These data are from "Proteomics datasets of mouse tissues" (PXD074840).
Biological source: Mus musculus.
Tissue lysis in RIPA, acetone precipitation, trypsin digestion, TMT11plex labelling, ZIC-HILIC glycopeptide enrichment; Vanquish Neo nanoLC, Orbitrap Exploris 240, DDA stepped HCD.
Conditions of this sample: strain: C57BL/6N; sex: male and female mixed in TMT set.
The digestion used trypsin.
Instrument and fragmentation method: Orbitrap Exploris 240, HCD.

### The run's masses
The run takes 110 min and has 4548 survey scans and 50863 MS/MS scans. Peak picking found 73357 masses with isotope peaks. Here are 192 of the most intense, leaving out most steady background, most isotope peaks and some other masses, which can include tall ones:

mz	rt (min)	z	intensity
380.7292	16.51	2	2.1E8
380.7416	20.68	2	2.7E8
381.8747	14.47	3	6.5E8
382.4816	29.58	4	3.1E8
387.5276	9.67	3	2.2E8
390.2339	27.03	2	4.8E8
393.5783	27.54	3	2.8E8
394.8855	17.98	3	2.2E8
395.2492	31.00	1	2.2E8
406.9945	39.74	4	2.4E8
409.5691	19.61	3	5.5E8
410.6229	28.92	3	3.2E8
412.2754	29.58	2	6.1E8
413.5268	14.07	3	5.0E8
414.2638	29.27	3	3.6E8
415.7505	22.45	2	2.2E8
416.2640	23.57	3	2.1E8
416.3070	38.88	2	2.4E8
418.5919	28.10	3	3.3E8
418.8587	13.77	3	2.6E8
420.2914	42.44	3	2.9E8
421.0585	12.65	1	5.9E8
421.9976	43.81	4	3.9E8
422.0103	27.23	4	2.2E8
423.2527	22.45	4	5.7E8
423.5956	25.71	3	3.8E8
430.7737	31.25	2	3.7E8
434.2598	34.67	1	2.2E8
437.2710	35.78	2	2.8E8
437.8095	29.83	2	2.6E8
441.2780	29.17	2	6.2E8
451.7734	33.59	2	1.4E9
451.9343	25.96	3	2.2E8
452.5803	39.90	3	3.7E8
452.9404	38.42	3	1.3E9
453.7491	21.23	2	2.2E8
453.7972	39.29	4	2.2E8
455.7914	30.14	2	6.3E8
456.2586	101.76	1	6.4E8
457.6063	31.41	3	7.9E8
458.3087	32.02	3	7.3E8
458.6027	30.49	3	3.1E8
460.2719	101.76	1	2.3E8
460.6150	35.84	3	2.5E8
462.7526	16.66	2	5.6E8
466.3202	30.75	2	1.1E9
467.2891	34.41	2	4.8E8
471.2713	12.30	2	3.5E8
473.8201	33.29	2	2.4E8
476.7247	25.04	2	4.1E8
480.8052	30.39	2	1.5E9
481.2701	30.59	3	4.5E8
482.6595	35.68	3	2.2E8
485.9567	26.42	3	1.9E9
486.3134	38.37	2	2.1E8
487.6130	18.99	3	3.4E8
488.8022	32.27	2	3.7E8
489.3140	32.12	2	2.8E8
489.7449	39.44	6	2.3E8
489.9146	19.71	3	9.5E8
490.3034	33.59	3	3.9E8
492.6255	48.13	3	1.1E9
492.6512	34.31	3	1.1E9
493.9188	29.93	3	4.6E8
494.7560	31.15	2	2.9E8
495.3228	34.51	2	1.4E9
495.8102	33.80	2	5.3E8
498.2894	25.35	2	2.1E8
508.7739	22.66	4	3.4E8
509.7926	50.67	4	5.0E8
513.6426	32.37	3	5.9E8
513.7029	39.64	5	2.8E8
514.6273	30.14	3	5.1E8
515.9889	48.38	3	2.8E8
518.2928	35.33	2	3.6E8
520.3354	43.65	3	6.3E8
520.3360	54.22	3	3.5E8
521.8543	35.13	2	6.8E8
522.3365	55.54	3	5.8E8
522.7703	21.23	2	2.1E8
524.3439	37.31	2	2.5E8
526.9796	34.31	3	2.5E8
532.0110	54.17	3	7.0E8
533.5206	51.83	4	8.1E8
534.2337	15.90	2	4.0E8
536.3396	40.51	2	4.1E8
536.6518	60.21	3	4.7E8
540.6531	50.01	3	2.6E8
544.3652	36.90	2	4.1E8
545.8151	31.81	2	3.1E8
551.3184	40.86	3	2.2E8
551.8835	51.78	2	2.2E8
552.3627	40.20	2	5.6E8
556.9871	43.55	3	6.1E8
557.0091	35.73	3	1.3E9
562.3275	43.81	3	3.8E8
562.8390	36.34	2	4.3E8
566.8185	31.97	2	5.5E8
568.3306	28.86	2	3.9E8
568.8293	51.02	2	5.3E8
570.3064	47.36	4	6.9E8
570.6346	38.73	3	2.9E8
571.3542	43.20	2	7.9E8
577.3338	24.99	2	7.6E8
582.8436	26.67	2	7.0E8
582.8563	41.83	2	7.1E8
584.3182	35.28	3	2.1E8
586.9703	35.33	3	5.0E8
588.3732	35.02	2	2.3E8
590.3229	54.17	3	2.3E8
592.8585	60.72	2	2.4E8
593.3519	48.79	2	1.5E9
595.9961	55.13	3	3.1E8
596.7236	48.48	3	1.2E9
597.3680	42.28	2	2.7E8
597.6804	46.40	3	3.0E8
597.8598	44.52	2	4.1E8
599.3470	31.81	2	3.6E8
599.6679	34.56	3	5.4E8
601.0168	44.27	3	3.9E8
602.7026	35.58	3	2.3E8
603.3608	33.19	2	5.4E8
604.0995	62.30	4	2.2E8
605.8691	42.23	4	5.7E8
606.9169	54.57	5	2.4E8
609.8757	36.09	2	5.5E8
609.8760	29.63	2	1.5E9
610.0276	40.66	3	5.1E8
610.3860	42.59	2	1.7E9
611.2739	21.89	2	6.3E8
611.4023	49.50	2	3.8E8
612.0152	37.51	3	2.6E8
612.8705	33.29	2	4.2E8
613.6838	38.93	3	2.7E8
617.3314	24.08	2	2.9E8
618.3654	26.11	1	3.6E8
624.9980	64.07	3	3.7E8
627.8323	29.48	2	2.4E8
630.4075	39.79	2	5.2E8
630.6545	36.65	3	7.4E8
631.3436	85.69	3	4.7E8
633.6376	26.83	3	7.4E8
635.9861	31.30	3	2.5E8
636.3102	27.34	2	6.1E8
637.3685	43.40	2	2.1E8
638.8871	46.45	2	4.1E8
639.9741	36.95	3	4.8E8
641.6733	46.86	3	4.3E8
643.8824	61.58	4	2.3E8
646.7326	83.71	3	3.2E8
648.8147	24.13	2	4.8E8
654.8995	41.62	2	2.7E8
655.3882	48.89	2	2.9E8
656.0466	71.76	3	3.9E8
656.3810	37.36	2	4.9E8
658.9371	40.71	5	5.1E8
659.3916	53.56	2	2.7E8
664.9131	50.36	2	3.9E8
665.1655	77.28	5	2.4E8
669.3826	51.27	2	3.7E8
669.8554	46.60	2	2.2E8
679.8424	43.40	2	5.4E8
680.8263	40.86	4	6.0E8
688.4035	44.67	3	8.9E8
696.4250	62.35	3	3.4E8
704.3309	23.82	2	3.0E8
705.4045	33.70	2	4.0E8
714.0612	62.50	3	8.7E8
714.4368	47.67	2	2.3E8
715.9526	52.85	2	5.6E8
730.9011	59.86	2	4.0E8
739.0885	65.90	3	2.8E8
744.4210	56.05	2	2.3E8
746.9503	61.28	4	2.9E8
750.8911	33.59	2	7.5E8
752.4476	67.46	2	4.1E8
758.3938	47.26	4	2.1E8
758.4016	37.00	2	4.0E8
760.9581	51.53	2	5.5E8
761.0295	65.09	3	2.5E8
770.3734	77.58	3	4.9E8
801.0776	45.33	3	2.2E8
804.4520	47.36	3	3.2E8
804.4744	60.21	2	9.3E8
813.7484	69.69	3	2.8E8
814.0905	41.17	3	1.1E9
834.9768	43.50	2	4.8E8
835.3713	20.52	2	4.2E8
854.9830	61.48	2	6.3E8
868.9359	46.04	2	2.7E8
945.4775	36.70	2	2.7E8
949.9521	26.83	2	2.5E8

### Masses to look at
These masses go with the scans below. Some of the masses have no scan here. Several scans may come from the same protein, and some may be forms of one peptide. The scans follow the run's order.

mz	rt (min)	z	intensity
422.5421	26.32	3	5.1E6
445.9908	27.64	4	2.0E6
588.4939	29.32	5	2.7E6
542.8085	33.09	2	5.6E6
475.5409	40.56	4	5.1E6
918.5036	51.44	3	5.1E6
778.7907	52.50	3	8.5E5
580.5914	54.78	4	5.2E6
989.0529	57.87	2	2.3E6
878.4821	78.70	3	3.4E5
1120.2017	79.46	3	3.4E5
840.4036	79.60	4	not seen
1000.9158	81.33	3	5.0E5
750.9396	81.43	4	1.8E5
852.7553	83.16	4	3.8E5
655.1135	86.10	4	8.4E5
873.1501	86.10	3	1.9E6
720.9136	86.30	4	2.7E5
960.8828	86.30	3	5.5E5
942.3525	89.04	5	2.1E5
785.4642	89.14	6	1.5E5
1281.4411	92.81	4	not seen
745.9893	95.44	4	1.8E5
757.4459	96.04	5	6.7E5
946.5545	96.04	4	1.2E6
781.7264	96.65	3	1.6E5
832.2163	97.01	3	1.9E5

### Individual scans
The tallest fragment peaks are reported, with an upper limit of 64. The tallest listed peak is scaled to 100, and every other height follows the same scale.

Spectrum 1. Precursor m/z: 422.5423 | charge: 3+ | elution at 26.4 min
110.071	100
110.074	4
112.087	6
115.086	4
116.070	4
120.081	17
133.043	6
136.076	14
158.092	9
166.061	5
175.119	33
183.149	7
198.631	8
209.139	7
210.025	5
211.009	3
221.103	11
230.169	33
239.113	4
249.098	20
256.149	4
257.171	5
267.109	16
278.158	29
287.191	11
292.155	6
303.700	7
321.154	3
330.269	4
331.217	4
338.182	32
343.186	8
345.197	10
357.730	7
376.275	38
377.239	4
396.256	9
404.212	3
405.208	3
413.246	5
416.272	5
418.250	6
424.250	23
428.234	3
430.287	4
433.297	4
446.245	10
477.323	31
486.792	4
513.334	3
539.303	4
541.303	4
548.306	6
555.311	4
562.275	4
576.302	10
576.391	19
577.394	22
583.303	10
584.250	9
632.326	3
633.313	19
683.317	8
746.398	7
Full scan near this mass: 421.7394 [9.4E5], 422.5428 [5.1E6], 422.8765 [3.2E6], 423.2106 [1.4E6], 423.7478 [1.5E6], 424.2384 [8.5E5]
Putative peptide: (tmt)-DTHVMDYR
Chance of being right: 0.98
Interpreted peaks:
175.119	y_1 +R
338.182	y_2 +Y
584.250	y_4 +MD
683.317	y_5 +V
345.197	b_1 +(tmt)-D
446.245	b_2 +T
583.303	b_3 +H
292.155	b_3++
158.092	y_1-NH3
321.154	y_2-NH3
428.234	b_2-H2O
418.250	a_2
555.311	a_3
633.313	parent++
110.071	Imm-H
112.087	Imm-R-NH3
136.076	Imm-Y
230.169	whole tag

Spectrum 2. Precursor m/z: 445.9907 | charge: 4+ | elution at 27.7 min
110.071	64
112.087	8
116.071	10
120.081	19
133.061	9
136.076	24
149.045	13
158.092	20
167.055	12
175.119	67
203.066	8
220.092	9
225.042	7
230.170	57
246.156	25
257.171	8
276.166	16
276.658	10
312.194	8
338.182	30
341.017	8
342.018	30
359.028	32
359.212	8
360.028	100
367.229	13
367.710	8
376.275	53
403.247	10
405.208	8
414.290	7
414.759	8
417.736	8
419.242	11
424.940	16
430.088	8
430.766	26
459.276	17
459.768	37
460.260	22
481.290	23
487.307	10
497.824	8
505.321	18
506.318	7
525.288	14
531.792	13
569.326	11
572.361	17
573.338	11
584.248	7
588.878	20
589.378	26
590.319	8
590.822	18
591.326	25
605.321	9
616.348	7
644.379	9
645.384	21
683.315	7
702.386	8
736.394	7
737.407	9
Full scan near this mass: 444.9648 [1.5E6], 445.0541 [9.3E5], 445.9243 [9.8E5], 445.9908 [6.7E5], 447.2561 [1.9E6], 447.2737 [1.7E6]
Relative to scan 1, this peptide measures about 515.33 Da heavier. The peaks in common include scan 1's y_1, y_2, y_4 and y_5.
Putative peptide: (tmt)-ASK(tmt)DTHVMDYR
Chance of being right: 0.99
Interpreted peaks:
175.119	y_1 +R
338.182	y_2 +Y
584.248	y_4 +MD
683.315	y_5 +V
430.766	b_4++
481.290	b_5++ +T
158.092	y_1-NH3
110.071	Imm-H
112.087	Imm-R-NH3
136.076	Imm-Y
230.170	whole tag

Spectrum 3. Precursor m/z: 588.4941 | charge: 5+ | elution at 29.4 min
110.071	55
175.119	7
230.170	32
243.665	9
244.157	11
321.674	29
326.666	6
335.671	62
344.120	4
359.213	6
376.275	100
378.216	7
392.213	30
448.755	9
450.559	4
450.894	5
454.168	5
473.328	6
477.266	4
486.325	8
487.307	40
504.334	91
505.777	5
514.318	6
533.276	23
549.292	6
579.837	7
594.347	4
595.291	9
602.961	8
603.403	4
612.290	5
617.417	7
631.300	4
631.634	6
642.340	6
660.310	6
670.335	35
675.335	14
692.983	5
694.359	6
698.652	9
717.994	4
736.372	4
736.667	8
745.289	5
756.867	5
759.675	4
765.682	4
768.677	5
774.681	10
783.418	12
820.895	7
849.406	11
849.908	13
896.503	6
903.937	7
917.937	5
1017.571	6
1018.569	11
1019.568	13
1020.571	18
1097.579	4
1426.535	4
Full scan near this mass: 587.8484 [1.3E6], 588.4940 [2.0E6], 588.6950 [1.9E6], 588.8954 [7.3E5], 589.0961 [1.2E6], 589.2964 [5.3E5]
Putative peptide: (tmt)-ESSHLLGGSHDYQGHGSN(deam)GGNIQK(tmt)
Chance of being right: 0.85
Runners-up: (tmt)-ESSHLLGGSHDYQGHGSNGGN(deam)IQK(tmt) (0.05)
The peaks do not settle the modification site.
Interpreted peaks (first sequence):
376.275	y_1 +K(tmt)
504.334	y_2 +Q
617.417	y_3 +I
359.213	b_1 +(tmt)-E
533.276	b_3 +SS
670.335	b_4 +H
335.671	b_4++
783.418	b_5 +L
392.213	b_5++
896.503	b_6 +L
448.755	b_6++
477.266	b_7++ +G
505.777	b_8++ +G
1097.579	b_9 +S
549.292	b_9++
675.335	b_11++ +HD
450.559	b_11+++
756.867	b_12++ +Y
820.895	b_13++ +Q
849.406	b_14++ +G
917.937	b_15++ +H
612.290	b_15+++
631.300	b_16+++ +G
660.310	b_17+++ +S
698.652	b_18+++ +N(deam)
736.667	b_20+++ +GG
774.681	b_21+++ +N
486.325	y_2-H2O
487.307	y_2-NH3
244.157	y_2-NH3++
326.666	b_4-H2O++
642.340	a_4
344.120	int N(deam)GGN
110.071	Imm-H
230.170	whole tag
450.894	b_11+++ M+1
631.634	b_16+++ M+1
849.908	b_14++ M+1

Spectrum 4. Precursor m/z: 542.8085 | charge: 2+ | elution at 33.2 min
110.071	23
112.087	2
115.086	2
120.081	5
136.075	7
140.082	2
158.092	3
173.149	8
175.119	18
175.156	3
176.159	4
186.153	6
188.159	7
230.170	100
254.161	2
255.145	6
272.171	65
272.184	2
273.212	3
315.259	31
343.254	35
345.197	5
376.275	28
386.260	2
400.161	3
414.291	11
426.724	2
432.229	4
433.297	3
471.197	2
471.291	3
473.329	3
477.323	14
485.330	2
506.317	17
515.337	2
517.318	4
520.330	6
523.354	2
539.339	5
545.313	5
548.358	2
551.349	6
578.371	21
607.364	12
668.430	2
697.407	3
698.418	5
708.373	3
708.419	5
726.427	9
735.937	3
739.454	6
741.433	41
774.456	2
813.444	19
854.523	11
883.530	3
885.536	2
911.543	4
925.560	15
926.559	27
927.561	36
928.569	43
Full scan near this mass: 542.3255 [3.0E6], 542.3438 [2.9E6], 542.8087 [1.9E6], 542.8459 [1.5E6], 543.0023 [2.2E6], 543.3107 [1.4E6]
Putative peptide: (tmt)-LAHFDPR
Chance of being right: 0.98
Interpreted peaks:
175.119	y_1 +R
272.171	y_2 +P
343.254	b_1 +(tmt)-L
414.291	b_2 +A
551.349	b_3 +H
698.418	b_4 +F
813.444	b_5 +D
158.092	y_1-NH3
254.161	y_2-H2O
255.145	y_2-NH3
315.259	a_1
523.354	a_3
400.161	int HFD
471.197	int AHFD
110.071	Imm-H
112.087	Imm-R-NH3
120.081	Imm-F
230.170	whole tag

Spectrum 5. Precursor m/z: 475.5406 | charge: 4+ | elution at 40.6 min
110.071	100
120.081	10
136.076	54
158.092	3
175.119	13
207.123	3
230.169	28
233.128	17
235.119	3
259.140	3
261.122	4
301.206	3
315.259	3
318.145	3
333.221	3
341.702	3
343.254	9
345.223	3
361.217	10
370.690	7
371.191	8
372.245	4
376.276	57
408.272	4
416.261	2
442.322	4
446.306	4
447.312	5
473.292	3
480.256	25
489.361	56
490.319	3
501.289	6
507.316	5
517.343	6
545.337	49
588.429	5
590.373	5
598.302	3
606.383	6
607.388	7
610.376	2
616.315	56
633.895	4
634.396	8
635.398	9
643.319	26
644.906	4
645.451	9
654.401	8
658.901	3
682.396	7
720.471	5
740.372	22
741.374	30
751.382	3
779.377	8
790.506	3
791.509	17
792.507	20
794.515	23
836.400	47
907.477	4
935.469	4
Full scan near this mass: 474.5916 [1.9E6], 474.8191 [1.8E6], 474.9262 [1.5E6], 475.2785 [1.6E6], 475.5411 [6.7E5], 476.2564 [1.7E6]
Putative peptide: none found

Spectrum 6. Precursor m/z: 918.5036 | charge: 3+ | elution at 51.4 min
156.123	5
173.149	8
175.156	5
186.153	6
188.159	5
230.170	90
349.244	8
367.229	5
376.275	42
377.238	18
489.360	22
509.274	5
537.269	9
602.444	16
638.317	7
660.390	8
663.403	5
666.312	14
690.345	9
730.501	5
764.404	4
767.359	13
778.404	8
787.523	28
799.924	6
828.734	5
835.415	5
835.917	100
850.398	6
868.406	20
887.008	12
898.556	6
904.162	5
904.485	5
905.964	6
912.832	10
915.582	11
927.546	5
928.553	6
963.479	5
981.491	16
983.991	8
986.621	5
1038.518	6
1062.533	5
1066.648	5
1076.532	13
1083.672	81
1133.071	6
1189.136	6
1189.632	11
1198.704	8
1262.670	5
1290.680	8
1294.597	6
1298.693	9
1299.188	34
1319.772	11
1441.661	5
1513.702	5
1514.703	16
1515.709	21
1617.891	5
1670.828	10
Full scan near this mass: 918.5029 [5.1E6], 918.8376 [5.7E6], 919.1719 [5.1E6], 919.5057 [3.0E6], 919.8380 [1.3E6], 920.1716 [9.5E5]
Putative peptide: (tmt)-FC(cam)ETTIGC(cam)K(tmt)DPAQGQLLK(tmt)
Chance of being right: 0.99
Interpreted peaks:
376.275	y_1 +K(tmt)
489.360	y_2 +L
602.444	y_3 +L
730.501	y_4 +Q
787.523	y_5 +G
915.582	y_6 +Q
986.621	y_7 +A
1083.672	y_8 +P
1198.704	y_9 +D
887.008	y_12++ +GC(cam)K(tmt)
1189.136	y_17++
377.238	b_1 +(tmt)-F
537.269	b_2 +C(cam)
666.312	b_3 +E
767.359	b_4 +T
868.406	b_5 +T
981.491	b_6 +I
1038.518	b_7 +G
778.404	b_9++ +C(cam)K(tmt)
1670.828	b_10 +D
835.917	b_10++
983.991	b_13++ +PAQ
1076.532	b_15++ +GQ
1133.071	b_16++ +L
898.556	y_6-NH3
1066.648	y_8-NH3
850.398	b_5-H2O
963.479	b_6-H2O
349.244	a_1
509.274	a_2
638.317	a_3
912.832	parent-NH3+++
690.345	int GC(cam)K(tmt)D
230.170	whole tag
1189.632	y_17++ M+1

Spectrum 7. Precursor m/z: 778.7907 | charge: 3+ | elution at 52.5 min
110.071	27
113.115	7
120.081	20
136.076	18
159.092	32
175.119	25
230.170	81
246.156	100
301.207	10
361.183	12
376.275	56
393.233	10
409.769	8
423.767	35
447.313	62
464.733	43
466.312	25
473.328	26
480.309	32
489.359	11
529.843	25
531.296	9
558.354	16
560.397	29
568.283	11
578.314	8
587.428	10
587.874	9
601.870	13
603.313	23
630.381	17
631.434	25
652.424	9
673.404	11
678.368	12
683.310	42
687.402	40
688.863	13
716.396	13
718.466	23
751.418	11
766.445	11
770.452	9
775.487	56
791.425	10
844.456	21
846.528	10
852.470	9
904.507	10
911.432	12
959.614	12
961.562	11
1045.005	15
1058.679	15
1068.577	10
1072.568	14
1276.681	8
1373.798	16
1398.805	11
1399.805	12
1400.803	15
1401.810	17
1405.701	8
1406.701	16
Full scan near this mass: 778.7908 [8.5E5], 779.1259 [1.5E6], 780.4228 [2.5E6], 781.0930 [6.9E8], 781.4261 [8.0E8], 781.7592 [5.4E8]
Putative peptide: (tmt)-K(tmt)VC(cam)IVGSGNWGSAIAK(tmt)
Chance of being right: 0.99
Interpreted peaks:
376.275	y_1 +K(tmt)
447.313	y_2 +A
560.397	y_3 +I
631.434	y_4 +A
718.466	y_5 +S
775.487	y_6 +G
961.562	y_7 +W
1276.681	y_11
587.428	b_1 +(tmt)-K(tmt)
846.528	b_3 +VC(cam)
423.767	b_3++
959.614	b_4 +I
480.309	b_4++
1058.679	b_5 +V
529.843	b_5++
558.354	b_6++ +G
601.870	b_7++ +S
630.381	b_8++ +G
1373.798	b_9 +N
687.402	b_9++
852.470	b_12++ +WGS
159.092	Imm-W
230.170	whole tag

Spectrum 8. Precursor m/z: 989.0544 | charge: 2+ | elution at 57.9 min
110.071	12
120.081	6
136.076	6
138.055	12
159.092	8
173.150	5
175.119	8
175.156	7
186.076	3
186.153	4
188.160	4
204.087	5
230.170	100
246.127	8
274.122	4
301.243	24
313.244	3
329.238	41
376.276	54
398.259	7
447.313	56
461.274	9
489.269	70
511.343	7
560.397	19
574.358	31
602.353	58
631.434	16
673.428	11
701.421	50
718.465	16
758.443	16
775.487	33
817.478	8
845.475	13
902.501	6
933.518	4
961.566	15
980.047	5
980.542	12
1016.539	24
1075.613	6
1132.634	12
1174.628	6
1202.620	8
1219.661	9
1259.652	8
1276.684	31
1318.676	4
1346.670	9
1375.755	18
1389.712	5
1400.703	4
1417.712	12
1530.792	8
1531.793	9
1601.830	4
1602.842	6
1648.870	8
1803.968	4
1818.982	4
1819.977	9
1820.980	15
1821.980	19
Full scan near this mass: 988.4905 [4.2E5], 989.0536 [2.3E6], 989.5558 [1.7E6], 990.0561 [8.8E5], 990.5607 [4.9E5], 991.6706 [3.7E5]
Relative to scan 7, the neutral mass is about 357.26 Da lighter. The peaks in common include that scan's y_1, y_2, y_3, y_4, y_5, y_6, y_7 and y_11. Shifted by that mass: scan 7's b_3 to 489.269 (b_2 here), b_4 to 602.353 (b_3 here), b_5 to 701.421 (b_4 here), b_9 to 1016.539 (b_8 here).
Putative peptide: (tmt)-VC(cam)IVGSGNWGSAIAK(tmt)
Chance of being right: 0.99
Interpreted peaks:
376.276	y_1 +K(tmt)
447.313	y_2 +A
560.397	y_3 +I
631.434	y_4 +A
718.465	y_5 +S
775.487	y_6 +G
961.566	y_7 +W
1075.613	y_8 +N
1132.634	y_9 +G
1219.661	y_10 +S
1276.684	y_11 +G
1375.755	y_12 +V
1648.870	y_14 +C(cam)I
329.238	b_1 +(tmt)-V
489.269	b_2 +C(cam)
602.353	b_3 +I
701.421	b_4 +V
758.443	b_5 +G
845.475	b_6 +S
902.501	b_7 +G
1016.539	b_8 +N
1202.620	b_9 +W
1259.652	b_10 +G
1346.670	b_11 +S
1417.712	b_12 +A
1530.792	b_13 +I
1601.830	b_14 +A
301.243	a_1
461.274	a_2
574.358	a_3
673.428	a_4
817.478	a_6
1174.628	a_9
1318.676	a_11
1389.712	a_12
980.047	parent-H2O++
980.542	parent-NH3++
246.127	int C(cam)I-CO
274.122	int C(cam)I
159.092	Imm-W
230.170	whole tag
1531.793	b_13 M+1
1602.842	b_14 M+1

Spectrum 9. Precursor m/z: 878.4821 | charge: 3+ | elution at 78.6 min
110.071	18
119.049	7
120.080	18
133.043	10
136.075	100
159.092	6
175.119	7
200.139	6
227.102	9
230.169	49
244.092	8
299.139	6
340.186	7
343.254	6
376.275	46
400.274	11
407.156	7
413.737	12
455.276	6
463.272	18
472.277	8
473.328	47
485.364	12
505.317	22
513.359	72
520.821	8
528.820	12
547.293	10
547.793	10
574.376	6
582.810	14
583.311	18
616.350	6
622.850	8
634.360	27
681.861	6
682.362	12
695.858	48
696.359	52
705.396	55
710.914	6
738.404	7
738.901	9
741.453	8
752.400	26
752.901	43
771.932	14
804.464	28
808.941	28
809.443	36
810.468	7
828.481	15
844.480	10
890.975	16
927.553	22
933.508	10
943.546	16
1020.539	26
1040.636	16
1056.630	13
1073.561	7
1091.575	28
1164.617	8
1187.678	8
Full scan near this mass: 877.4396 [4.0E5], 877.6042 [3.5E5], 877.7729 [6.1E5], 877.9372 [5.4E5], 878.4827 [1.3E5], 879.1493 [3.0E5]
Putative peptide: (tmt)-LGIPMSVLM(ox)GANIASEVAEEK(tmt)
Chance of being right: 0.95
Interpreted peaks:
376.275	y_1 +K(tmt)
505.317	y_2 +E
634.360	y_3 +E
705.396	y_4 +A
804.464	y_5 +V
933.508	y_6 +E
1020.539	y_7 +S
1091.575	y_8 +A
343.254	b_1 +(tmt)-L
400.274	b_2 +G
513.359	b_3 +I
741.453	b_5 +PM
828.481	b_6 +S
927.553	b_7 +V
1040.636	b_8 +L
1187.678	b_9 +M(ox)
616.350	y_3-H2O
1073.561	y_8-H2O
810.468	b_6-H2O
485.364	a_3
230.169	whole tag

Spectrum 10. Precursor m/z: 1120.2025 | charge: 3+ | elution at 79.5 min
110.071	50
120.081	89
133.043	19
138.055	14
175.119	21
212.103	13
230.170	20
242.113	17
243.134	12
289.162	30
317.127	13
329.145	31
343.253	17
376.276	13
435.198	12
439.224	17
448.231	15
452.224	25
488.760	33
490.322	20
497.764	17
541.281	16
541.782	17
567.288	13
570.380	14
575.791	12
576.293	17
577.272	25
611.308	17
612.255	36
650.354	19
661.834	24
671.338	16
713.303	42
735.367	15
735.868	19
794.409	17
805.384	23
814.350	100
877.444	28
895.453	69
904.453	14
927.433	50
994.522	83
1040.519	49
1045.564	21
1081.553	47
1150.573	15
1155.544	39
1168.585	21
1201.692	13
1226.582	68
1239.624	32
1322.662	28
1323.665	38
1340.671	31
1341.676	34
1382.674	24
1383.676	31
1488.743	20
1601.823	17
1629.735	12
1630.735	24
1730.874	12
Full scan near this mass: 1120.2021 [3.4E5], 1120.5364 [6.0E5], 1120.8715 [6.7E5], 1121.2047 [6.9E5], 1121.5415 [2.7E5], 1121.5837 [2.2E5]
Putative peptide: (tmt)-LFC(cam)SGTVSSATFLESC(cam)GVADLITTC(cam)YGGR
Chance of being right: 0.99
Interpreted peaks:
175.119	y_1 +R
289.162	y_3 +GG
452.224	y_4 +Y
612.255	y_5 +C(cam)
713.303	y_6 +T
814.350	y_7 +T
927.433	y_8 +I
1040.519	y_9 +L
1155.544	y_10 +D
1226.582	y_11 +A
1382.674	y_13 +GV
1629.735	y_15 +SC(cam)
343.253	b_1 +(tmt)-L
490.322	b_2 +F
650.354	b_3 +C(cam)
794.409	b_5 +SG
895.453	b_6 +T
994.522	b_7 +V
1081.553	b_8 +S
1168.585	b_9 +S
1239.624	b_10 +A
1340.671	b_11 +T
435.198	y_4-NH3
877.444	b_6-H2O
1150.573	b_9-H2O
1322.662	b_11-H2O
243.134	int LE
317.127	int C(cam)GV
120.081	Imm-F
133.043	Imm-C(cam)
230.170	whole tag
1323.665	b_11-H2O M+1
1341.676	b_11 M+1
1383.676	y_13 M+1
1630.735	y_15 M+1

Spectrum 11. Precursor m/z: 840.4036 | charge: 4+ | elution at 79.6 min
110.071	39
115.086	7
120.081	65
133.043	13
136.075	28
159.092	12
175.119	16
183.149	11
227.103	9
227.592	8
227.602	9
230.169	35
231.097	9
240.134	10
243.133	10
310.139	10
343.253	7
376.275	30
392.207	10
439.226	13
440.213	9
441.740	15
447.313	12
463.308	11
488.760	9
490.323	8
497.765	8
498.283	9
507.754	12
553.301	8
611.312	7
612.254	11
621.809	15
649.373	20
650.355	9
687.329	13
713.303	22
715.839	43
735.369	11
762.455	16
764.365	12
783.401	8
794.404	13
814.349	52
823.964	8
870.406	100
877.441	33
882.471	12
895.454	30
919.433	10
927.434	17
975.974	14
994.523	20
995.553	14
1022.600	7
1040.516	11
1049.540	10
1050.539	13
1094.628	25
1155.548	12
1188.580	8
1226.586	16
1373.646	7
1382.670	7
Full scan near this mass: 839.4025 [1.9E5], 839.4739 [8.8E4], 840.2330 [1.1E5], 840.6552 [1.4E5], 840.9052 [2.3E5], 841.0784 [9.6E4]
Same neutral mass as scan 10, in a different charge state and at about the same time. Shared peaks include that scan's y_5, y_6, y_7, y_8, y_9, y_10, y_11 and y_13.
Putative peptide: (tmt)-LFC(cam)SGTVSSATFLESC(cam)GVADLITTC(cam)YGGR
Chance of being right: 0.99
Interpreted peaks:
175.119	y_1 +R
612.254	y_5
713.303	y_6 +T
814.349	y_7 +T
927.434	y_8 +I
1040.516	y_9 +L
1155.548	y_10 +D
1226.586	y_11 +A
1382.670	y_13 +GV
343.253	b_1 +(tmt)-L
490.323	b_2 +F
650.355	b_3 +C(cam)
794.404	b_5 +SG
895.454	b_6 +T
994.523	b_7 +V
877.441	b_6-H2O
120.081	Imm-F
133.043	Imm-C(cam)
136.075	Imm-Y
230.169	whole tag

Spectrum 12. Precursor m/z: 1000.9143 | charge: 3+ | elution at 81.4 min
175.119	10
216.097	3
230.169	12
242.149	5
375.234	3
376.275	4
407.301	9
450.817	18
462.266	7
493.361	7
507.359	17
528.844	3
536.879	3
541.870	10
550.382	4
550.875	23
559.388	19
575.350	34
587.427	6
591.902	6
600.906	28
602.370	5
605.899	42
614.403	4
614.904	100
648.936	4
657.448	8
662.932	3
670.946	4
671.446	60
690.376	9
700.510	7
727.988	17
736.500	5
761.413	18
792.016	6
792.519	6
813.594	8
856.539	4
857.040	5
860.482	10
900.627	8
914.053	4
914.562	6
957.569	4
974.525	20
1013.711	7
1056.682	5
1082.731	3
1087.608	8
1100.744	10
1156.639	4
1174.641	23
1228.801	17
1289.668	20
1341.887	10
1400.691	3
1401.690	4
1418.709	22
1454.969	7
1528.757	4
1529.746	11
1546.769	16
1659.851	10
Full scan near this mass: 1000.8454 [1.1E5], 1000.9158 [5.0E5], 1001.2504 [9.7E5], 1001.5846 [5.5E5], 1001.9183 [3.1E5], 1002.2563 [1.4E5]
Putative peptide: (tmt)-K(tmt)IISLSQLLQEDSLNVADLSSLR
Chance of being right: 0.99
Interpreted peaks:
175.119	y_1 +R
375.234	y_3 +SL
462.266	y_4 +S
575.350	y_5 +L
690.376	y_6 +D
761.413	y_7 +A
860.482	y_8 +V
974.525	y_9 +N
1087.608	y_10 +L
1174.641	y_11 +S
1289.668	y_12 +D
1418.709	y_13 +E
1546.769	y_14 +Q
1659.851	y_15 +L
587.427	b_1 +(tmt)-K(tmt)
700.510	b_2 +I
813.594	b_3 +I
407.301	b_3++
900.627	b_4 +S
450.817	b_4++
1013.711	b_5 +L
507.359	b_5++
1100.744	b_6 +S
550.875	b_6++
1228.801	b_7 +Q
614.904	b_7++
1341.887	b_8 +L
671.446	b_8++
1454.969	b_9 +L
727.988	b_9++
792.016	b_10++ +Q
856.539	b_11++ +E
914.053	b_12++ +D
957.569	b_13++ +S
1156.639	y_11-H2O
1400.691	y_13-H2O
1401.690	y_13-NH3
1528.757	y_14-H2O
1529.746	y_14-NH3
1082.731	b_6-H2O
541.870	b_6-H2O++
605.899	b_7-H2O++
662.932	b_8-NH3++
216.097	int SQ
242.149	int QL
230.169	whole tag
792.519	b_10++ M+1
857.040	b_11++ M+1
914.562	b_12++ M+1

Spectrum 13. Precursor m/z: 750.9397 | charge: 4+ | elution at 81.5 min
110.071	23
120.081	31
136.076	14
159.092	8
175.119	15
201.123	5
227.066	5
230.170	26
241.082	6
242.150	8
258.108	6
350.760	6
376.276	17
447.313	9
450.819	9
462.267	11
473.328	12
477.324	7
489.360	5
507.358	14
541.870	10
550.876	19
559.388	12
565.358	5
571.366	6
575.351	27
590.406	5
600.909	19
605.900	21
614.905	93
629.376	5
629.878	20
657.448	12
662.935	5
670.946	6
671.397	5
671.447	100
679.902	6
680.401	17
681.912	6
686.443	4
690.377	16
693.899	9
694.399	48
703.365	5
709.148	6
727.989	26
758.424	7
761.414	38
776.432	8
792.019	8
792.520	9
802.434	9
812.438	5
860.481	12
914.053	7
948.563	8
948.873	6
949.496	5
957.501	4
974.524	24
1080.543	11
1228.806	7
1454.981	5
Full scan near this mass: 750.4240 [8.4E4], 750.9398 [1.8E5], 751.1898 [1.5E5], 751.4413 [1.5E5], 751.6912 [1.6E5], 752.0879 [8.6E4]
Same neutral mass as scan 12, in a different charge state and at about the same time. Recurring here: scan 12's b_12++, y_1, y_4, y_5, y_6, y_7, y_8 and y_9.
Putative peptide: (tmt)-K(tmt)IISLSQLLQEDSLNVADLSSLR
Chance of being right: 0.99
Interpreted peaks:
175.119	y_1 +R
462.267	y_4 +SSL
575.351	y_5 +L
690.377	y_6 +D
761.414	y_7 +A
860.481	y_8 +V
974.524	y_9 +N
350.760	b_2++ +(tmt)-K(tmt)I
450.819	b_4++ +IS
507.358	b_5++ +L
550.876	b_6++ +S
1228.806	b_7 +Q
614.905	b_7++
671.447	b_8++ +L
1454.981	b_9 +L
727.989	b_9++
792.019	b_10++ +Q
914.053	b_12++ +ED
957.501	y_9-NH3
541.870	b_6-H2O++
605.900	b_7-H2O++
662.935	b_8-NH3++
948.563	b_13-H2O++
201.123	int IS
242.150	int QL
258.108	int QE
230.170	whole tag
792.520	b_10++ M+1

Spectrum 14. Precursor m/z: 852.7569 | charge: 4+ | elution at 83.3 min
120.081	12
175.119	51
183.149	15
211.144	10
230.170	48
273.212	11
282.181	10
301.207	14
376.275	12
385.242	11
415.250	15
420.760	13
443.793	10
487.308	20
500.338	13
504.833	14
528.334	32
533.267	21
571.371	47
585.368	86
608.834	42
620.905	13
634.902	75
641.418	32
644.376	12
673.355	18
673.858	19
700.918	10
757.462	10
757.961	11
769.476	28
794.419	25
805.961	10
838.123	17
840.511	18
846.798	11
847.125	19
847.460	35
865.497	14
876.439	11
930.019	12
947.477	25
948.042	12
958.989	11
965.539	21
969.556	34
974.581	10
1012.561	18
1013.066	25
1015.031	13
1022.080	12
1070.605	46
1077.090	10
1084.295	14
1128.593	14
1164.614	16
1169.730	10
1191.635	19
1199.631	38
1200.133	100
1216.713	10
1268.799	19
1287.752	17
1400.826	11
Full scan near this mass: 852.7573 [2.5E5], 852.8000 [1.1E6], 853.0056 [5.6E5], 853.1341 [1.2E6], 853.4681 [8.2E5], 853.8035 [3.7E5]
Putative peptide: (tmt)-GLK(tmt)ESPVVPLAESELLAEILEEARK(tmt)
Chance of being right: 0.99
Interpreted peaks:
376.275	y_1 +K(tmt)
974.581	y_6
1216.713	y_8 +EI
1287.752	y_9 +A
644.376	y_9++
1400.826	y_10 +L
700.918	y_10++
757.462	y_11++ +L
865.497	y_13++ +SE
930.019	y_14++ +E
965.539	y_15++ +A
1022.080	y_16++ +L
1070.605	y_17++ +P
443.793	b_4++
487.308	b_5++ +S
1169.730	b_7 +PV
585.368	b_7++
1268.799	b_8 +V
634.902	b_8++
948.042	b_14++
1013.066	y_16-H2O++
282.181	int PLA
230.170	whole tag
757.961	y_11++ M+1

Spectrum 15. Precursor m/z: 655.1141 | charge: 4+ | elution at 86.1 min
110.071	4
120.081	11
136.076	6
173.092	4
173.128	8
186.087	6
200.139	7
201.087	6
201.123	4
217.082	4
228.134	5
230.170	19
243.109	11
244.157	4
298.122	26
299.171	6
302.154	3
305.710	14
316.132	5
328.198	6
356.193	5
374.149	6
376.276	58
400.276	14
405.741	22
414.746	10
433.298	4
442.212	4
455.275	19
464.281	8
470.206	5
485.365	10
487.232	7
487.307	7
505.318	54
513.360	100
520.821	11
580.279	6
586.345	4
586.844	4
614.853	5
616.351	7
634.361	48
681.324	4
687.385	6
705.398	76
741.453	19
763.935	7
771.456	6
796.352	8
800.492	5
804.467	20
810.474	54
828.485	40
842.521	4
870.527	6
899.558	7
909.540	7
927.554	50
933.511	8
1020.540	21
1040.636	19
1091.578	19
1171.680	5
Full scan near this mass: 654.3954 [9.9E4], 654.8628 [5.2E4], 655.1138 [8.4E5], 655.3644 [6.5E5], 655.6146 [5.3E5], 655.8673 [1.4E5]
Relative to scan 9, the neutral mass is about 16.00 Da lighter. The peaks in common include that scan's y_1, y_2, y_3, y_4, y_5, y_6, y_7 and y_8. Moved by the same mass: scan 9's b_9 to 1171.680.
Putative peptide: (tmt)-LGIPMSVLMGANIASEVAEEK(tmt)
Chance of being right: 0.99
Interpreted peaks:
376.276	y_1 +K(tmt)
505.318	y_2 +E
634.361	y_3 +E
705.398	y_4 +A
804.467	y_5 +V
933.511	y_6 +E
1020.540	y_7 +S
1091.578	y_8 +A
400.276	b_2 +(tmt)-LG
513.360	b_3 +I
741.453	b_5 +PM
828.485	b_6 +S
927.554	b_7 +V
1040.636	b_8 +L
1171.680	b_9 +M
487.307	y_2-H2O
244.157	y_2-H2O++
616.351	y_3-H2O
687.385	y_4-H2O
810.474	b_6-H2O
909.540	b_7-H2O
485.365	a_3
800.492	a_6
899.558	a_7
173.092	int AE-CO
186.087	int AN
200.139	int NI-CO
201.087	int AE
217.082	int SE
228.134	int NI
243.109	int GAN
298.122	int PMS-H2O
299.171	int ANI
302.154	int LMG
316.132	int PMS
356.193	int GANI
374.149	int MGAN
230.170	whole tag

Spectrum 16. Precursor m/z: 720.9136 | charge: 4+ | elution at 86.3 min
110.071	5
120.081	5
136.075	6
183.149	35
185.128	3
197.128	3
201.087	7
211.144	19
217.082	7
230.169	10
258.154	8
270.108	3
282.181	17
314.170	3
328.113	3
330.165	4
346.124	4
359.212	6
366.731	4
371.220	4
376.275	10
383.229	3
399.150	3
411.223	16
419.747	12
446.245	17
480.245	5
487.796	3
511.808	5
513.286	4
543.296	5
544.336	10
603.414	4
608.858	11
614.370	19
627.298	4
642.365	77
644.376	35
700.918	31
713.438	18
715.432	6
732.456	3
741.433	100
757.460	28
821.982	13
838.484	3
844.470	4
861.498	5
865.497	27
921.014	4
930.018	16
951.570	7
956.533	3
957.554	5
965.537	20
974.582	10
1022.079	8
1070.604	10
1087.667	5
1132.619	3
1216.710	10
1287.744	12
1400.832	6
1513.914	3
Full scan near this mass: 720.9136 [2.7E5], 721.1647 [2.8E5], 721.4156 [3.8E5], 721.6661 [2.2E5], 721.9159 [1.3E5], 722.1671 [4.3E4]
Compared with scan 14, this peptide measures about 527.37 Da lighter. Recurring here: that scan's y_10, y_10++, y_11++, y_13++, y_14++, y_15++, y_16++ and y_17++. Moved by the same mass: scan 14's b_7 to 642.365 (b_4 here), b_8 to 741.433 (b_5 here).
Putative peptide: (tmt)-ESPVVPLAESELLAEILEEARK(tmt)
Chance of being right: 0.99
Interpreted peaks:
376.275	y_1 +K(tmt)
603.414	y_3 +AR
732.456	y_4 +E
366.731	y_4++
861.498	y_5 +E
974.582	y_6 +L
487.796	y_6++
1087.667	y_7 +I
544.336	y_7++
1216.710	y_8 +E
608.858	y_8++
1287.744	y_9 +A
644.376	y_9++
1400.832	y_10 +L
700.918	y_10++
1513.914	y_11 +L
757.460	y_11++
821.982	y_12++ +E
865.497	y_13++ +S
930.018	y_14++ +E
965.537	y_15++ +A
1022.079	y_16++ +L
1070.604	y_17++ +P
359.212	b_1 +(tmt)-E
446.245	b_2 +S
543.296	b_3 +P
642.365	b_4 +V
741.433	b_5 +V
838.484	b_6 +P
951.570	b_7 +L
715.432	y_4-NH3
844.470	y_5-NH3
957.554	y_6-NH3
921.014	y_14-H2O++
956.533	y_15-H2O++
614.370	a_4
713.438	a_5
183.149	int PL-CO
185.128	int LA
197.128	int PV
201.087	int AE
211.144	int PL
217.082	int ES
282.181	int PLA
314.170	int LAE
328.113	int ESE-H2O
330.165	int SEL
346.124	int ESE
383.229	int SPVV
411.223	int PLAE
627.298	int PLAESE
230.169	whole tag

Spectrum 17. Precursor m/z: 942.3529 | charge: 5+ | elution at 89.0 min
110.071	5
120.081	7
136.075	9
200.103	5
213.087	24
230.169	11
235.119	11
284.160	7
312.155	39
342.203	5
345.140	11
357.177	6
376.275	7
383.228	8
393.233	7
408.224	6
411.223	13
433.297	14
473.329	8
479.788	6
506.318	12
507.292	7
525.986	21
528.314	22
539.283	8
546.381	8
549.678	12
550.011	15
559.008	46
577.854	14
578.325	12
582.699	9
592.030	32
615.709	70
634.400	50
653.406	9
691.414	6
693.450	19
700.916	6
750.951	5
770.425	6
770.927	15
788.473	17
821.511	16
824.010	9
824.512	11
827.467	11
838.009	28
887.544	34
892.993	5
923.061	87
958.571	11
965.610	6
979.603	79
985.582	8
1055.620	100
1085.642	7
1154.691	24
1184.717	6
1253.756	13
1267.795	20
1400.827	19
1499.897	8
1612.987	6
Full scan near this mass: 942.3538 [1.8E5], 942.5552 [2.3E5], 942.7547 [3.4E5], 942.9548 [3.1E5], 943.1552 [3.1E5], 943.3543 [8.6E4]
Putative peptide: (tmt)-YLPGHK(tmt)LPPNVVAIPDVVQAATGADILVFVVPHQFIGK(tmt)
Chance of being right: 0.99
Interpreted peaks:
376.275	y_1 +K(tmt)
433.297	y_2 +G
546.381	y_3 +I
693.450	y_4 +F
821.511	y_5 +Q
958.571	y_6 +H
479.788	y_6++
1055.620	y_7 +P
528.314	y_7++
1253.756	y_9 +VV
1400.827	y_10 +F
700.916	y_10++
1499.897	y_11 +V
1612.987	y_12 +L
393.233	b_1 +(tmt)-Y
506.318	b_2 +L
577.854	b_6++
1267.795	b_7 +L
634.400	b_7++
788.473	b_10++ +PPN
525.986	b_10+++
838.009	b_11++ +V
559.008	b_11+++
887.544	b_12++ +V
592.030	b_12+++
923.061	b_13++ +A
615.709	b_13+++
979.603	b_14++ +I
653.406	b_14+++
1085.642	b_16++ +PD
1184.717	b_18++ +VV
200.103	int QA
213.087	int PD
235.119	int PH
312.155	int PDV
342.203	int DIL
345.140	int TGAD
357.177	int GADI
408.224	int PPNV
411.223	int PDVV
507.292	int PPNVV
539.283	int PDVVQ
110.071	Imm-H
120.081	Imm-F
136.075	Imm-Y
230.169	whole tag

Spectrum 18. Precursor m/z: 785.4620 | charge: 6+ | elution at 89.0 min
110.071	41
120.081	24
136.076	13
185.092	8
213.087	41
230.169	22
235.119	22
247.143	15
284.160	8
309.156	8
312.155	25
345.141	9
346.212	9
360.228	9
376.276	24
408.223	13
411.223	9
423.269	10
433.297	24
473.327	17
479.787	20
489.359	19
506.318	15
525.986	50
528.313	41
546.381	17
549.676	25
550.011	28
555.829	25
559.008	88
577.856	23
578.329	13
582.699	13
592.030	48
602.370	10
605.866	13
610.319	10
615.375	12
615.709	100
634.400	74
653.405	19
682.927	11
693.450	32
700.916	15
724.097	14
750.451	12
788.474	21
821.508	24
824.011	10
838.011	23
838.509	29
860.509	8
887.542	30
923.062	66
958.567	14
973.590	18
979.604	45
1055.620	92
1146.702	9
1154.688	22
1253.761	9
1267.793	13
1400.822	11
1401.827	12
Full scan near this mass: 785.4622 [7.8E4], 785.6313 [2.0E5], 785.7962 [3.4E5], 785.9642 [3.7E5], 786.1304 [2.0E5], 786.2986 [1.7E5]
Same neutral mass as scan 17, at another charge and at about the same time. Recurring here: scan 17's y_5, y_6, y_6++, y_7, y_7++, y_9, y_10 and y_10++.
Putative peptide: (tmt)-YLPGHK(tmt)LPPNVVAIPDVVQAATGADILVFVVPHQFIGK(tmt)
Chance of being right: 0.99
Interpreted peaks:
376.276	y_1 +K(tmt)
433.297	y_2 +G
546.381	y_3 +I
693.450	y_4 +F
821.508	y_5 +Q
958.567	y_6 +H
479.787	y_6++
1055.620	y_7 +P
528.313	y_7++
1253.761	y_9 +VV
1400.822	y_10 +F
700.916	y_10++
750.451	y_11++ +V
506.318	b_2 +(tmt)-YL
577.856	b_6++
1267.793	b_7 +L
634.400	b_7++
423.269	b_7+++
682.927	b_8++ +P
788.474	b_10++ +PN
525.986	b_10+++
838.011	b_11++ +V
559.008	b_11+++
887.542	b_12++ +V
592.030	b_12+++
923.062	b_13++ +A
615.709	b_13+++
979.604	b_14++ +I
653.405	b_14+++
724.097	b_16+++ +PD
185.092	int PD-CO
213.087	int PD
235.119	int PH
247.143	int VF
309.156	int PPN
312.155	int PDV
345.141	int TGAD
346.212	int VFV
360.228	int LVF
408.223	int PPNV
411.223	int PDVV
578.329	int PPNVVA
610.319	int PDVVQA
110.071	Imm-H
120.081	Imm-F
136.076	Imm-Y
230.169	whole tag
838.509	b_11++ M+1
1401.827	y_10 M+1

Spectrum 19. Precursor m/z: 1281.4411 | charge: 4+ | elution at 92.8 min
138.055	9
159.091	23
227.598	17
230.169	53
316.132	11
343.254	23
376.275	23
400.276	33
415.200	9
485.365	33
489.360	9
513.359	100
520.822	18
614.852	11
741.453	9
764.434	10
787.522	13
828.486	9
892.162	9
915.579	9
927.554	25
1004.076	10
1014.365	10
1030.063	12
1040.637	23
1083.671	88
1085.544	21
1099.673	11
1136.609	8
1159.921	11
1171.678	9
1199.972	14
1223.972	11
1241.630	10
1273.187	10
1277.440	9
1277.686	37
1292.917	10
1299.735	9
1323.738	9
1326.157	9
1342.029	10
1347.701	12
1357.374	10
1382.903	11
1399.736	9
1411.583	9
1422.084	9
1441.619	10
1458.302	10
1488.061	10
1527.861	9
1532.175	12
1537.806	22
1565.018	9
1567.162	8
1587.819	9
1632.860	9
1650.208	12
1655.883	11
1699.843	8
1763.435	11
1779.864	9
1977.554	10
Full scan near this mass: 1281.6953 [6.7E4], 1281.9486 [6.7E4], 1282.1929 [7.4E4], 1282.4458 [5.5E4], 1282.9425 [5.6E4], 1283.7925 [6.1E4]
Compared with scan 6, this peptide measures about 2369.25 Da heavier. Recurring here: scan 6's y_1, y_2, y_5, y_6 and y_8.
Putative peptide: (tmt)-LGIPMSVLMGANIASEVAEEK(tmt)FC(cam)ETTIGC(cam)K(tmt)DPAQGQLLK(tmt)
Chance of being right: 0.90
Interpreted peaks:
376.275	y_1 +K(tmt)
489.360	y_2 +L
787.522	y_5 +GQL
915.579	y_6 +Q
1083.671	y_8 +PA
1763.435	y_25++
343.254	b_1 +(tmt)-L
400.276	b_2 +G
513.359	b_3 +I
741.453	b_5 +PM
828.486	b_6 +S
927.554	b_7 +V
1040.637	b_8 +L
1171.678	b_9 +M
1299.735	b_11 +GA
485.365	a_3
316.132	int PMS
415.200	int PMSV
230.169	whole tag

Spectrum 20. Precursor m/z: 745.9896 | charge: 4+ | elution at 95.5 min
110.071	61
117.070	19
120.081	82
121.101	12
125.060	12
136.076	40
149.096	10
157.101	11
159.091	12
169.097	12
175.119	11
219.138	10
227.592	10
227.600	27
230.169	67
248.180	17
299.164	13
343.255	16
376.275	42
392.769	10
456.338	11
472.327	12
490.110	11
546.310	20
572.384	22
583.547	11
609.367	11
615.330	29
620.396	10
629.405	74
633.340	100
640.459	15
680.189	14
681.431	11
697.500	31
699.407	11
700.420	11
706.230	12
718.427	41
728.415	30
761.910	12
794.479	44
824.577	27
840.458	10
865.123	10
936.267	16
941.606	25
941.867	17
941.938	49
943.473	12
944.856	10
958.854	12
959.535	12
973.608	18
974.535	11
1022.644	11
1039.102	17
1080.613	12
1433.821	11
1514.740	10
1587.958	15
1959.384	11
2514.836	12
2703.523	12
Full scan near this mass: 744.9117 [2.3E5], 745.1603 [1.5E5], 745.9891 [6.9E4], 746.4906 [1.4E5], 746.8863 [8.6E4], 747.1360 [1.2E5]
Putative peptide: (tmt)-LLALLALVK(tmt)PEVWTLK(tmt)EK(tmt)
Chance of being right: 0.90
Interpreted peaks:
376.275	y_1 +K(tmt)
681.431	y_7++
1587.958	y_9 +PE
794.479	y_9++
1022.644	y_11++ +VK(tmt)
343.255	b_1 +(tmt)-L
456.338	b_2 +L
640.459	b_4 +AL
824.577	b_6 +LA
697.500	b_9++ +LVK(tmt)
159.091	Imm-W
230.169	whole tag

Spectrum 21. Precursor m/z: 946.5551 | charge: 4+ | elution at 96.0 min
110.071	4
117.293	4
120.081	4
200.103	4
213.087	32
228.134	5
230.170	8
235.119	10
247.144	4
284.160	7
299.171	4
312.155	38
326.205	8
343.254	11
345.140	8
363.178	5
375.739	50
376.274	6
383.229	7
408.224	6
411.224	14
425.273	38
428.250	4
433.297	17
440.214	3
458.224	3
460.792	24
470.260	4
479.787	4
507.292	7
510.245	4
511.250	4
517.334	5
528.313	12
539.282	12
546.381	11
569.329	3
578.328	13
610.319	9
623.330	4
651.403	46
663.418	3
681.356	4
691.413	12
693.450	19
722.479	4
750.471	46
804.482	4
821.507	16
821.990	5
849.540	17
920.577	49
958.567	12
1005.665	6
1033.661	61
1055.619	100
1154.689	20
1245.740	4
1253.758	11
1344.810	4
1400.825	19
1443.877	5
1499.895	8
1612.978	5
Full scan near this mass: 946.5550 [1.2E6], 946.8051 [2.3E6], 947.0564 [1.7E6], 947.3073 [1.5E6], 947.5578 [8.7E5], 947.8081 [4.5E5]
Against scan 17, this peptide measures about 924.54 Da lighter. Shared peaks include scan 17's y_6, y_6++, y_7, y_7++, y_9, y_10, y_11 and y_12. Shifted by that mass: scan 17's b_7 to 343.254 (b_1 here).
Putative peptide: (tmt)-LPPNVVAIPDVVQAATGADILVFVVPHQFIGK(tmt)
Chance of being right: 0.99
Interpreted peaks:
376.274	y_1 +K(tmt)
433.297	y_2 +G
546.381	y_3 +I
693.450	y_4 +F
821.507	y_5 +Q
958.567	y_6 +H
479.787	y_6++
1055.619	y_7 +P
528.313	y_7++
1154.689	y_8 +V
1253.758	y_9 +V
1400.825	y_10 +F
1499.895	y_11 +V
1612.978	y_12 +L
343.254	b_1 +(tmt)-L
651.403	b_4 +PPN
750.471	b_5 +V
849.540	b_6 +V
920.577	b_7 +A
1033.661	b_8 +I
1245.740	b_10 +PD
1344.810	b_11 +V
1443.877	b_12 +V
804.482	y_5-NH3
569.329	y_8-NH3++
722.479	a_5
1005.665	a_8
200.103	int QA
213.087	int PD
228.134	int VQ
235.119	int PH
247.144	int VF
299.171	int VQA
312.155	int PDV
345.140	int TGAD
363.178	int PHQ
408.224	int PPNV
411.224	int PDVV
507.292	int PPNVV
510.245	int PHQF
539.282	int PDVVQ
578.328	int PPNVVA
610.319	int PDVVQA
623.330	int PHQFI
110.071	Imm-H
120.081	Imm-F
230.170	whole tag

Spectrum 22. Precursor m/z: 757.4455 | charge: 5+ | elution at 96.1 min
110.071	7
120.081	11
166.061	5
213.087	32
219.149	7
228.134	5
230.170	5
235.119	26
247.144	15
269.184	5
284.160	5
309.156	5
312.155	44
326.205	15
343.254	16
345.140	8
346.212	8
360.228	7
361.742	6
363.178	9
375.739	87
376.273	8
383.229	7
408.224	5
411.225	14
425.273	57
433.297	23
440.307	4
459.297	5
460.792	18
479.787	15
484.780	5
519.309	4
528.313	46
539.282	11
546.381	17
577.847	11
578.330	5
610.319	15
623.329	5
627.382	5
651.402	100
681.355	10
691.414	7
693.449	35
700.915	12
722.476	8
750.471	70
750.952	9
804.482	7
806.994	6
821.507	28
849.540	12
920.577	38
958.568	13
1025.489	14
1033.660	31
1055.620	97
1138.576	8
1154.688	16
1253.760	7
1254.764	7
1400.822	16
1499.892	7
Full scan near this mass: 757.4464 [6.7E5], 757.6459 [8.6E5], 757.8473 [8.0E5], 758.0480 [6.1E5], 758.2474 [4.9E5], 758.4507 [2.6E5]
Same neutral mass as scan 21, in a different charge state and at about the same time. Shared peaks include scan 21's y_6, y_6++, y_7, y_7++, y_8, y_9, y_10 and y_11.
Putative peptide: (tmt)-LPPNVVAIPDVVQAATGADILVFVVPHQFIGK(tmt)
Chance of being right: 0.99
Interpreted peaks:
376.273	y_1 +K(tmt)
433.297	y_2 +G
546.381	y_3 +I
693.449	y_4 +F
821.507	y_5 +Q
958.568	y_6 +H
479.787	y_6++
1055.620	y_7 +P
528.313	y_7++
1154.688	y_8 +V
577.847	y_8++
1253.760	y_9 +V
627.382	y_9++
1400.822	y_10 +F
700.915	y_10++
1499.892	y_11 +V
806.994	y_12++ +L
343.254	b_1 +(tmt)-L
440.307	b_2 +P
651.402	b_4 +PN
750.471	b_5 +V
849.540	b_6 +V
920.577	b_7 +A
1033.660	b_8 +I
804.482	y_5-NH3
722.476	a_5
213.087	int PD
219.149	int VF-CO
228.134	int VQ
235.119	int PH
247.144	int VF
309.156	int PPN
312.155	int PDV
345.140	int TGAD
346.212	int VFV
360.228	int LVF
363.178	int PHQ
408.224	int PPNV
411.225	int PDVV
459.297	int LVFV
539.282	int PDVVQ
578.330	int PPNVVA
610.319	int PDVVQA
623.329	int PHQFI
110.071	Imm-H
120.081	Imm-F
230.170	whole tag
1254.764	y_9 M+1

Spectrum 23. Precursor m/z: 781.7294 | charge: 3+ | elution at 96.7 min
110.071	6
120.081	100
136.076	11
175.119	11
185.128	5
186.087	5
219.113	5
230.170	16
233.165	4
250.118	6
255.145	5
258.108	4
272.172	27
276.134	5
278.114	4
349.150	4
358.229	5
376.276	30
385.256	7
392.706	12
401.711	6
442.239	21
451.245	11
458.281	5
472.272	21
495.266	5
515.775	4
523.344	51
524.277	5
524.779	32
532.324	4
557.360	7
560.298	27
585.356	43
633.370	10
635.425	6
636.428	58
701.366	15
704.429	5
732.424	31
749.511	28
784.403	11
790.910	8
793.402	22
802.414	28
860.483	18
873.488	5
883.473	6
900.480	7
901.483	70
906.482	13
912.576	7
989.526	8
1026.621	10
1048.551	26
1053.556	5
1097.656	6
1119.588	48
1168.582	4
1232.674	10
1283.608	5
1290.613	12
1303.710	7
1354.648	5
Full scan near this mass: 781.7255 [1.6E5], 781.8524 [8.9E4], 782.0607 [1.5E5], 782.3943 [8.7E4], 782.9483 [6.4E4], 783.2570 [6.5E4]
Putative peptide: (tmt)-QNLFQEADDFLC(cam)TFLPR
Chance of being right: 0.99
Interpreted peaks:
175.119	y_1 +R
272.172	y_2 +P
385.256	y_3 +L
532.324	y_4 +F
633.370	y_5 +T
793.402	y_6 +C(cam)
906.482	y_7 +L
1053.556	y_8 +F
1168.582	y_9 +D
1283.608	y_10 +D
1354.648	y_11 +A
358.229	b_1 +(tmt)-Q
472.272	b_2 +N
585.356	b_3 +L
732.424	b_4 +F
860.483	b_5 +Q
989.526	b_6 +E
1290.613	b_9 +ADD
255.145	y_2-NH3
557.360	a_3
704.429	a_4
120.081	Imm-F
230.170	whole tag

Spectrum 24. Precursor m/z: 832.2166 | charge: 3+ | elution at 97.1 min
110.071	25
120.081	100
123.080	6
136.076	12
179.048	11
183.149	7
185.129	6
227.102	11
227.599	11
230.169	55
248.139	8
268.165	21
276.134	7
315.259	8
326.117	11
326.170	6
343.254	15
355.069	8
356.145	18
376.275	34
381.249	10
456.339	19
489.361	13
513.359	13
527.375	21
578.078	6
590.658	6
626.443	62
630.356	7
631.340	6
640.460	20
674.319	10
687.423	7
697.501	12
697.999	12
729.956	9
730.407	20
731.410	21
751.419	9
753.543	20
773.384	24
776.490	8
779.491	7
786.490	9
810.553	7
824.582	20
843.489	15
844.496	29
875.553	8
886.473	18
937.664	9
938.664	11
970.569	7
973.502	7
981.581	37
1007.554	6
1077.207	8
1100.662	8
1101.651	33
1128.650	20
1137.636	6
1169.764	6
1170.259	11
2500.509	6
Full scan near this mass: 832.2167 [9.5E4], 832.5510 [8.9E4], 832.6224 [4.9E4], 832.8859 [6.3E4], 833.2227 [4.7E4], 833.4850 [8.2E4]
Relative to scan 20, this peptide measures about 486.30 Da lighter. Recurring here: scan 20's b_1, b_2, b_4, b_6, b_9++ and y_1. Moved by the same mass, divided by the ion's charge: scan 20's y_9 to 1101.651 (y_7 here), y_11++ to 779.491 (y_9++ here).
Putative peptide: (tmt)-LLALLALVK(tmt)PEVWTLK(tmt)
Chance of being right: 0.99
Interpreted peaks:
376.275	y_1 +K(tmt)
489.361	y_2 +L
776.490	y_4 +WT
875.553	y_5 +V
1101.651	y_7 +PE
729.956	y_8++ +K(tmt)
779.491	y_9++ +V
343.254	b_1 +(tmt)-L
456.339	b_2 +L
527.375	b_3 +A
640.460	b_4 +L
753.543	b_5 +L
824.582	b_6 +A
937.664	b_7 +L
697.501	b_9++ +VK(tmt)
810.553	b_11++ +PE
315.259	a_1
326.170	int PEV
230.169	whole tag
697.999	b_9++ M+1

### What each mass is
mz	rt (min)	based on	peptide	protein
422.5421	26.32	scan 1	(tmt)-DTHVMDYR	Psme2
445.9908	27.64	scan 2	(tmt)-ASK(tmt)DTHVMDYR	Psme2
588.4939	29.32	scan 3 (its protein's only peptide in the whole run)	(tmt)-ESSHLLGGSHDYQGHGSN(deam)GGNIQK(tmt) (site uncertain)	Dmkn (rests on one peptide)
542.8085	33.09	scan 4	(tmt)-LAHFDPR	Gpd1
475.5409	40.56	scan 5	not assigned	-
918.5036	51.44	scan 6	(tmt)-FC(cam)ETTIGC(cam)K(tmt)DPAQGQLLK(tmt)	Gpd1
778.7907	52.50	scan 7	(tmt)-K(tmt)VC(cam)IVGSGNWGSAIAK(tmt)	Gpd1
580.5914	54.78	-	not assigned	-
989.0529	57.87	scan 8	(tmt)-VC(cam)IVGSGNWGSAIAK(tmt)	Gpd1
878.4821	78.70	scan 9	(tmt)-LGIPMSVLM(ox)GANIASEVAEEK(tmt)	Gpd1
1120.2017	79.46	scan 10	(tmt)-LFC(cam)SGTVSSATFLESC(cam)GVADLITTC(cam)YGGR	Gpd1
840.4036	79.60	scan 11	(tmt)-LFC(cam)SGTVSSATFLESC(cam)GVADLITTC(cam)YGGR	Gpd1
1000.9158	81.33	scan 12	(tmt)-K(tmt)IISLSQLLQEDSLNVADLSSLR	Psme2
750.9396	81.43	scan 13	(tmt)-K(tmt)IISLSQLLQEDSLNVADLSSLR	Psme2
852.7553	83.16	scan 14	(tmt)-GLK(tmt)ESPVVPLAESELLAEILEEARK(tmt)	Dhdh
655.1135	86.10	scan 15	(tmt)-LGIPMSVLMGANIASEVAEEK(tmt)	Gpd1
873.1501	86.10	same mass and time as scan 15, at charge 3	(tmt)-LGIPMSVLMGANIASEVAEEK(tmt)	Gpd1
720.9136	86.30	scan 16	(tmt)-ESPVVPLAESELLAEILEEARK(tmt)	Dhdh
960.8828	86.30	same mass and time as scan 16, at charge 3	(tmt)-ESPVVPLAESELLAEILEEARK(tmt)	Dhdh
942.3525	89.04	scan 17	(tmt)-YLPGHK(tmt)LPPNVVAIPDVVQAATGADILVFVVPHQFIGK(tmt)	Gpd1
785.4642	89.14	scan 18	(tmt)-YLPGHK(tmt)LPPNVVAIPDVVQAATGADILVFVVPHQFIGK(tmt)	Gpd1
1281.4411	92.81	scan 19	(tmt)-LGIPMSVLMGANIASEVAEEK(tmt)FC(cam)ETTIGC(cam)K(tmt)DPAQGQLLK(tmt)	Gpd1
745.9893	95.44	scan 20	(tmt)-LLALLALVK(tmt)PEVWTLK(tmt)EK(tmt)	Psme2
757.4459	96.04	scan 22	(tmt)-LPPNVVAIPDVVQAATGADILVFVVPHQFIGK(tmt)	Gpd1
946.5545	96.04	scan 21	(tmt)-LPPNVVAIPDVVQAATGADILVFVVPHQFIGK(tmt)	Gpd1
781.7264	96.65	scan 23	(tmt)-QNLFQEADDFLC(cam)TFLPR	Psme2
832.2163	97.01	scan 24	(tmt)-LLALLALVK(tmt)PEVWTLK(tmt)	Psme2

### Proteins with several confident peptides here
- Scans 1, 2, 12, 13, 20, 23 and 24: 6 peptides of Proteasome activator complex subunit 2 (Psme2, P97372). These scans cover residues 22-61, 100-117 and 178-188 of its 239 residues.
- Scans 4, 6, 7, 8, 9, 10, 11, 15, 17, 18, 19, 21 and 22: 9 peptides of Glycerol-3-phosphate dehydrogenase [NAD(+)], cytoplasmic (Gpd1, P13707). These scans cover residues 5-20, 29-35, 63-100, 140-178 and 241-269 of its 349 residues.
- Scans 14 and 16: 2 peptides of Trans-1,2-dihydrobenzene-1,2-diol dehydrogenase (Dhdh, Q9DBB8). These scans cover residues 298-322 of its 333 residues.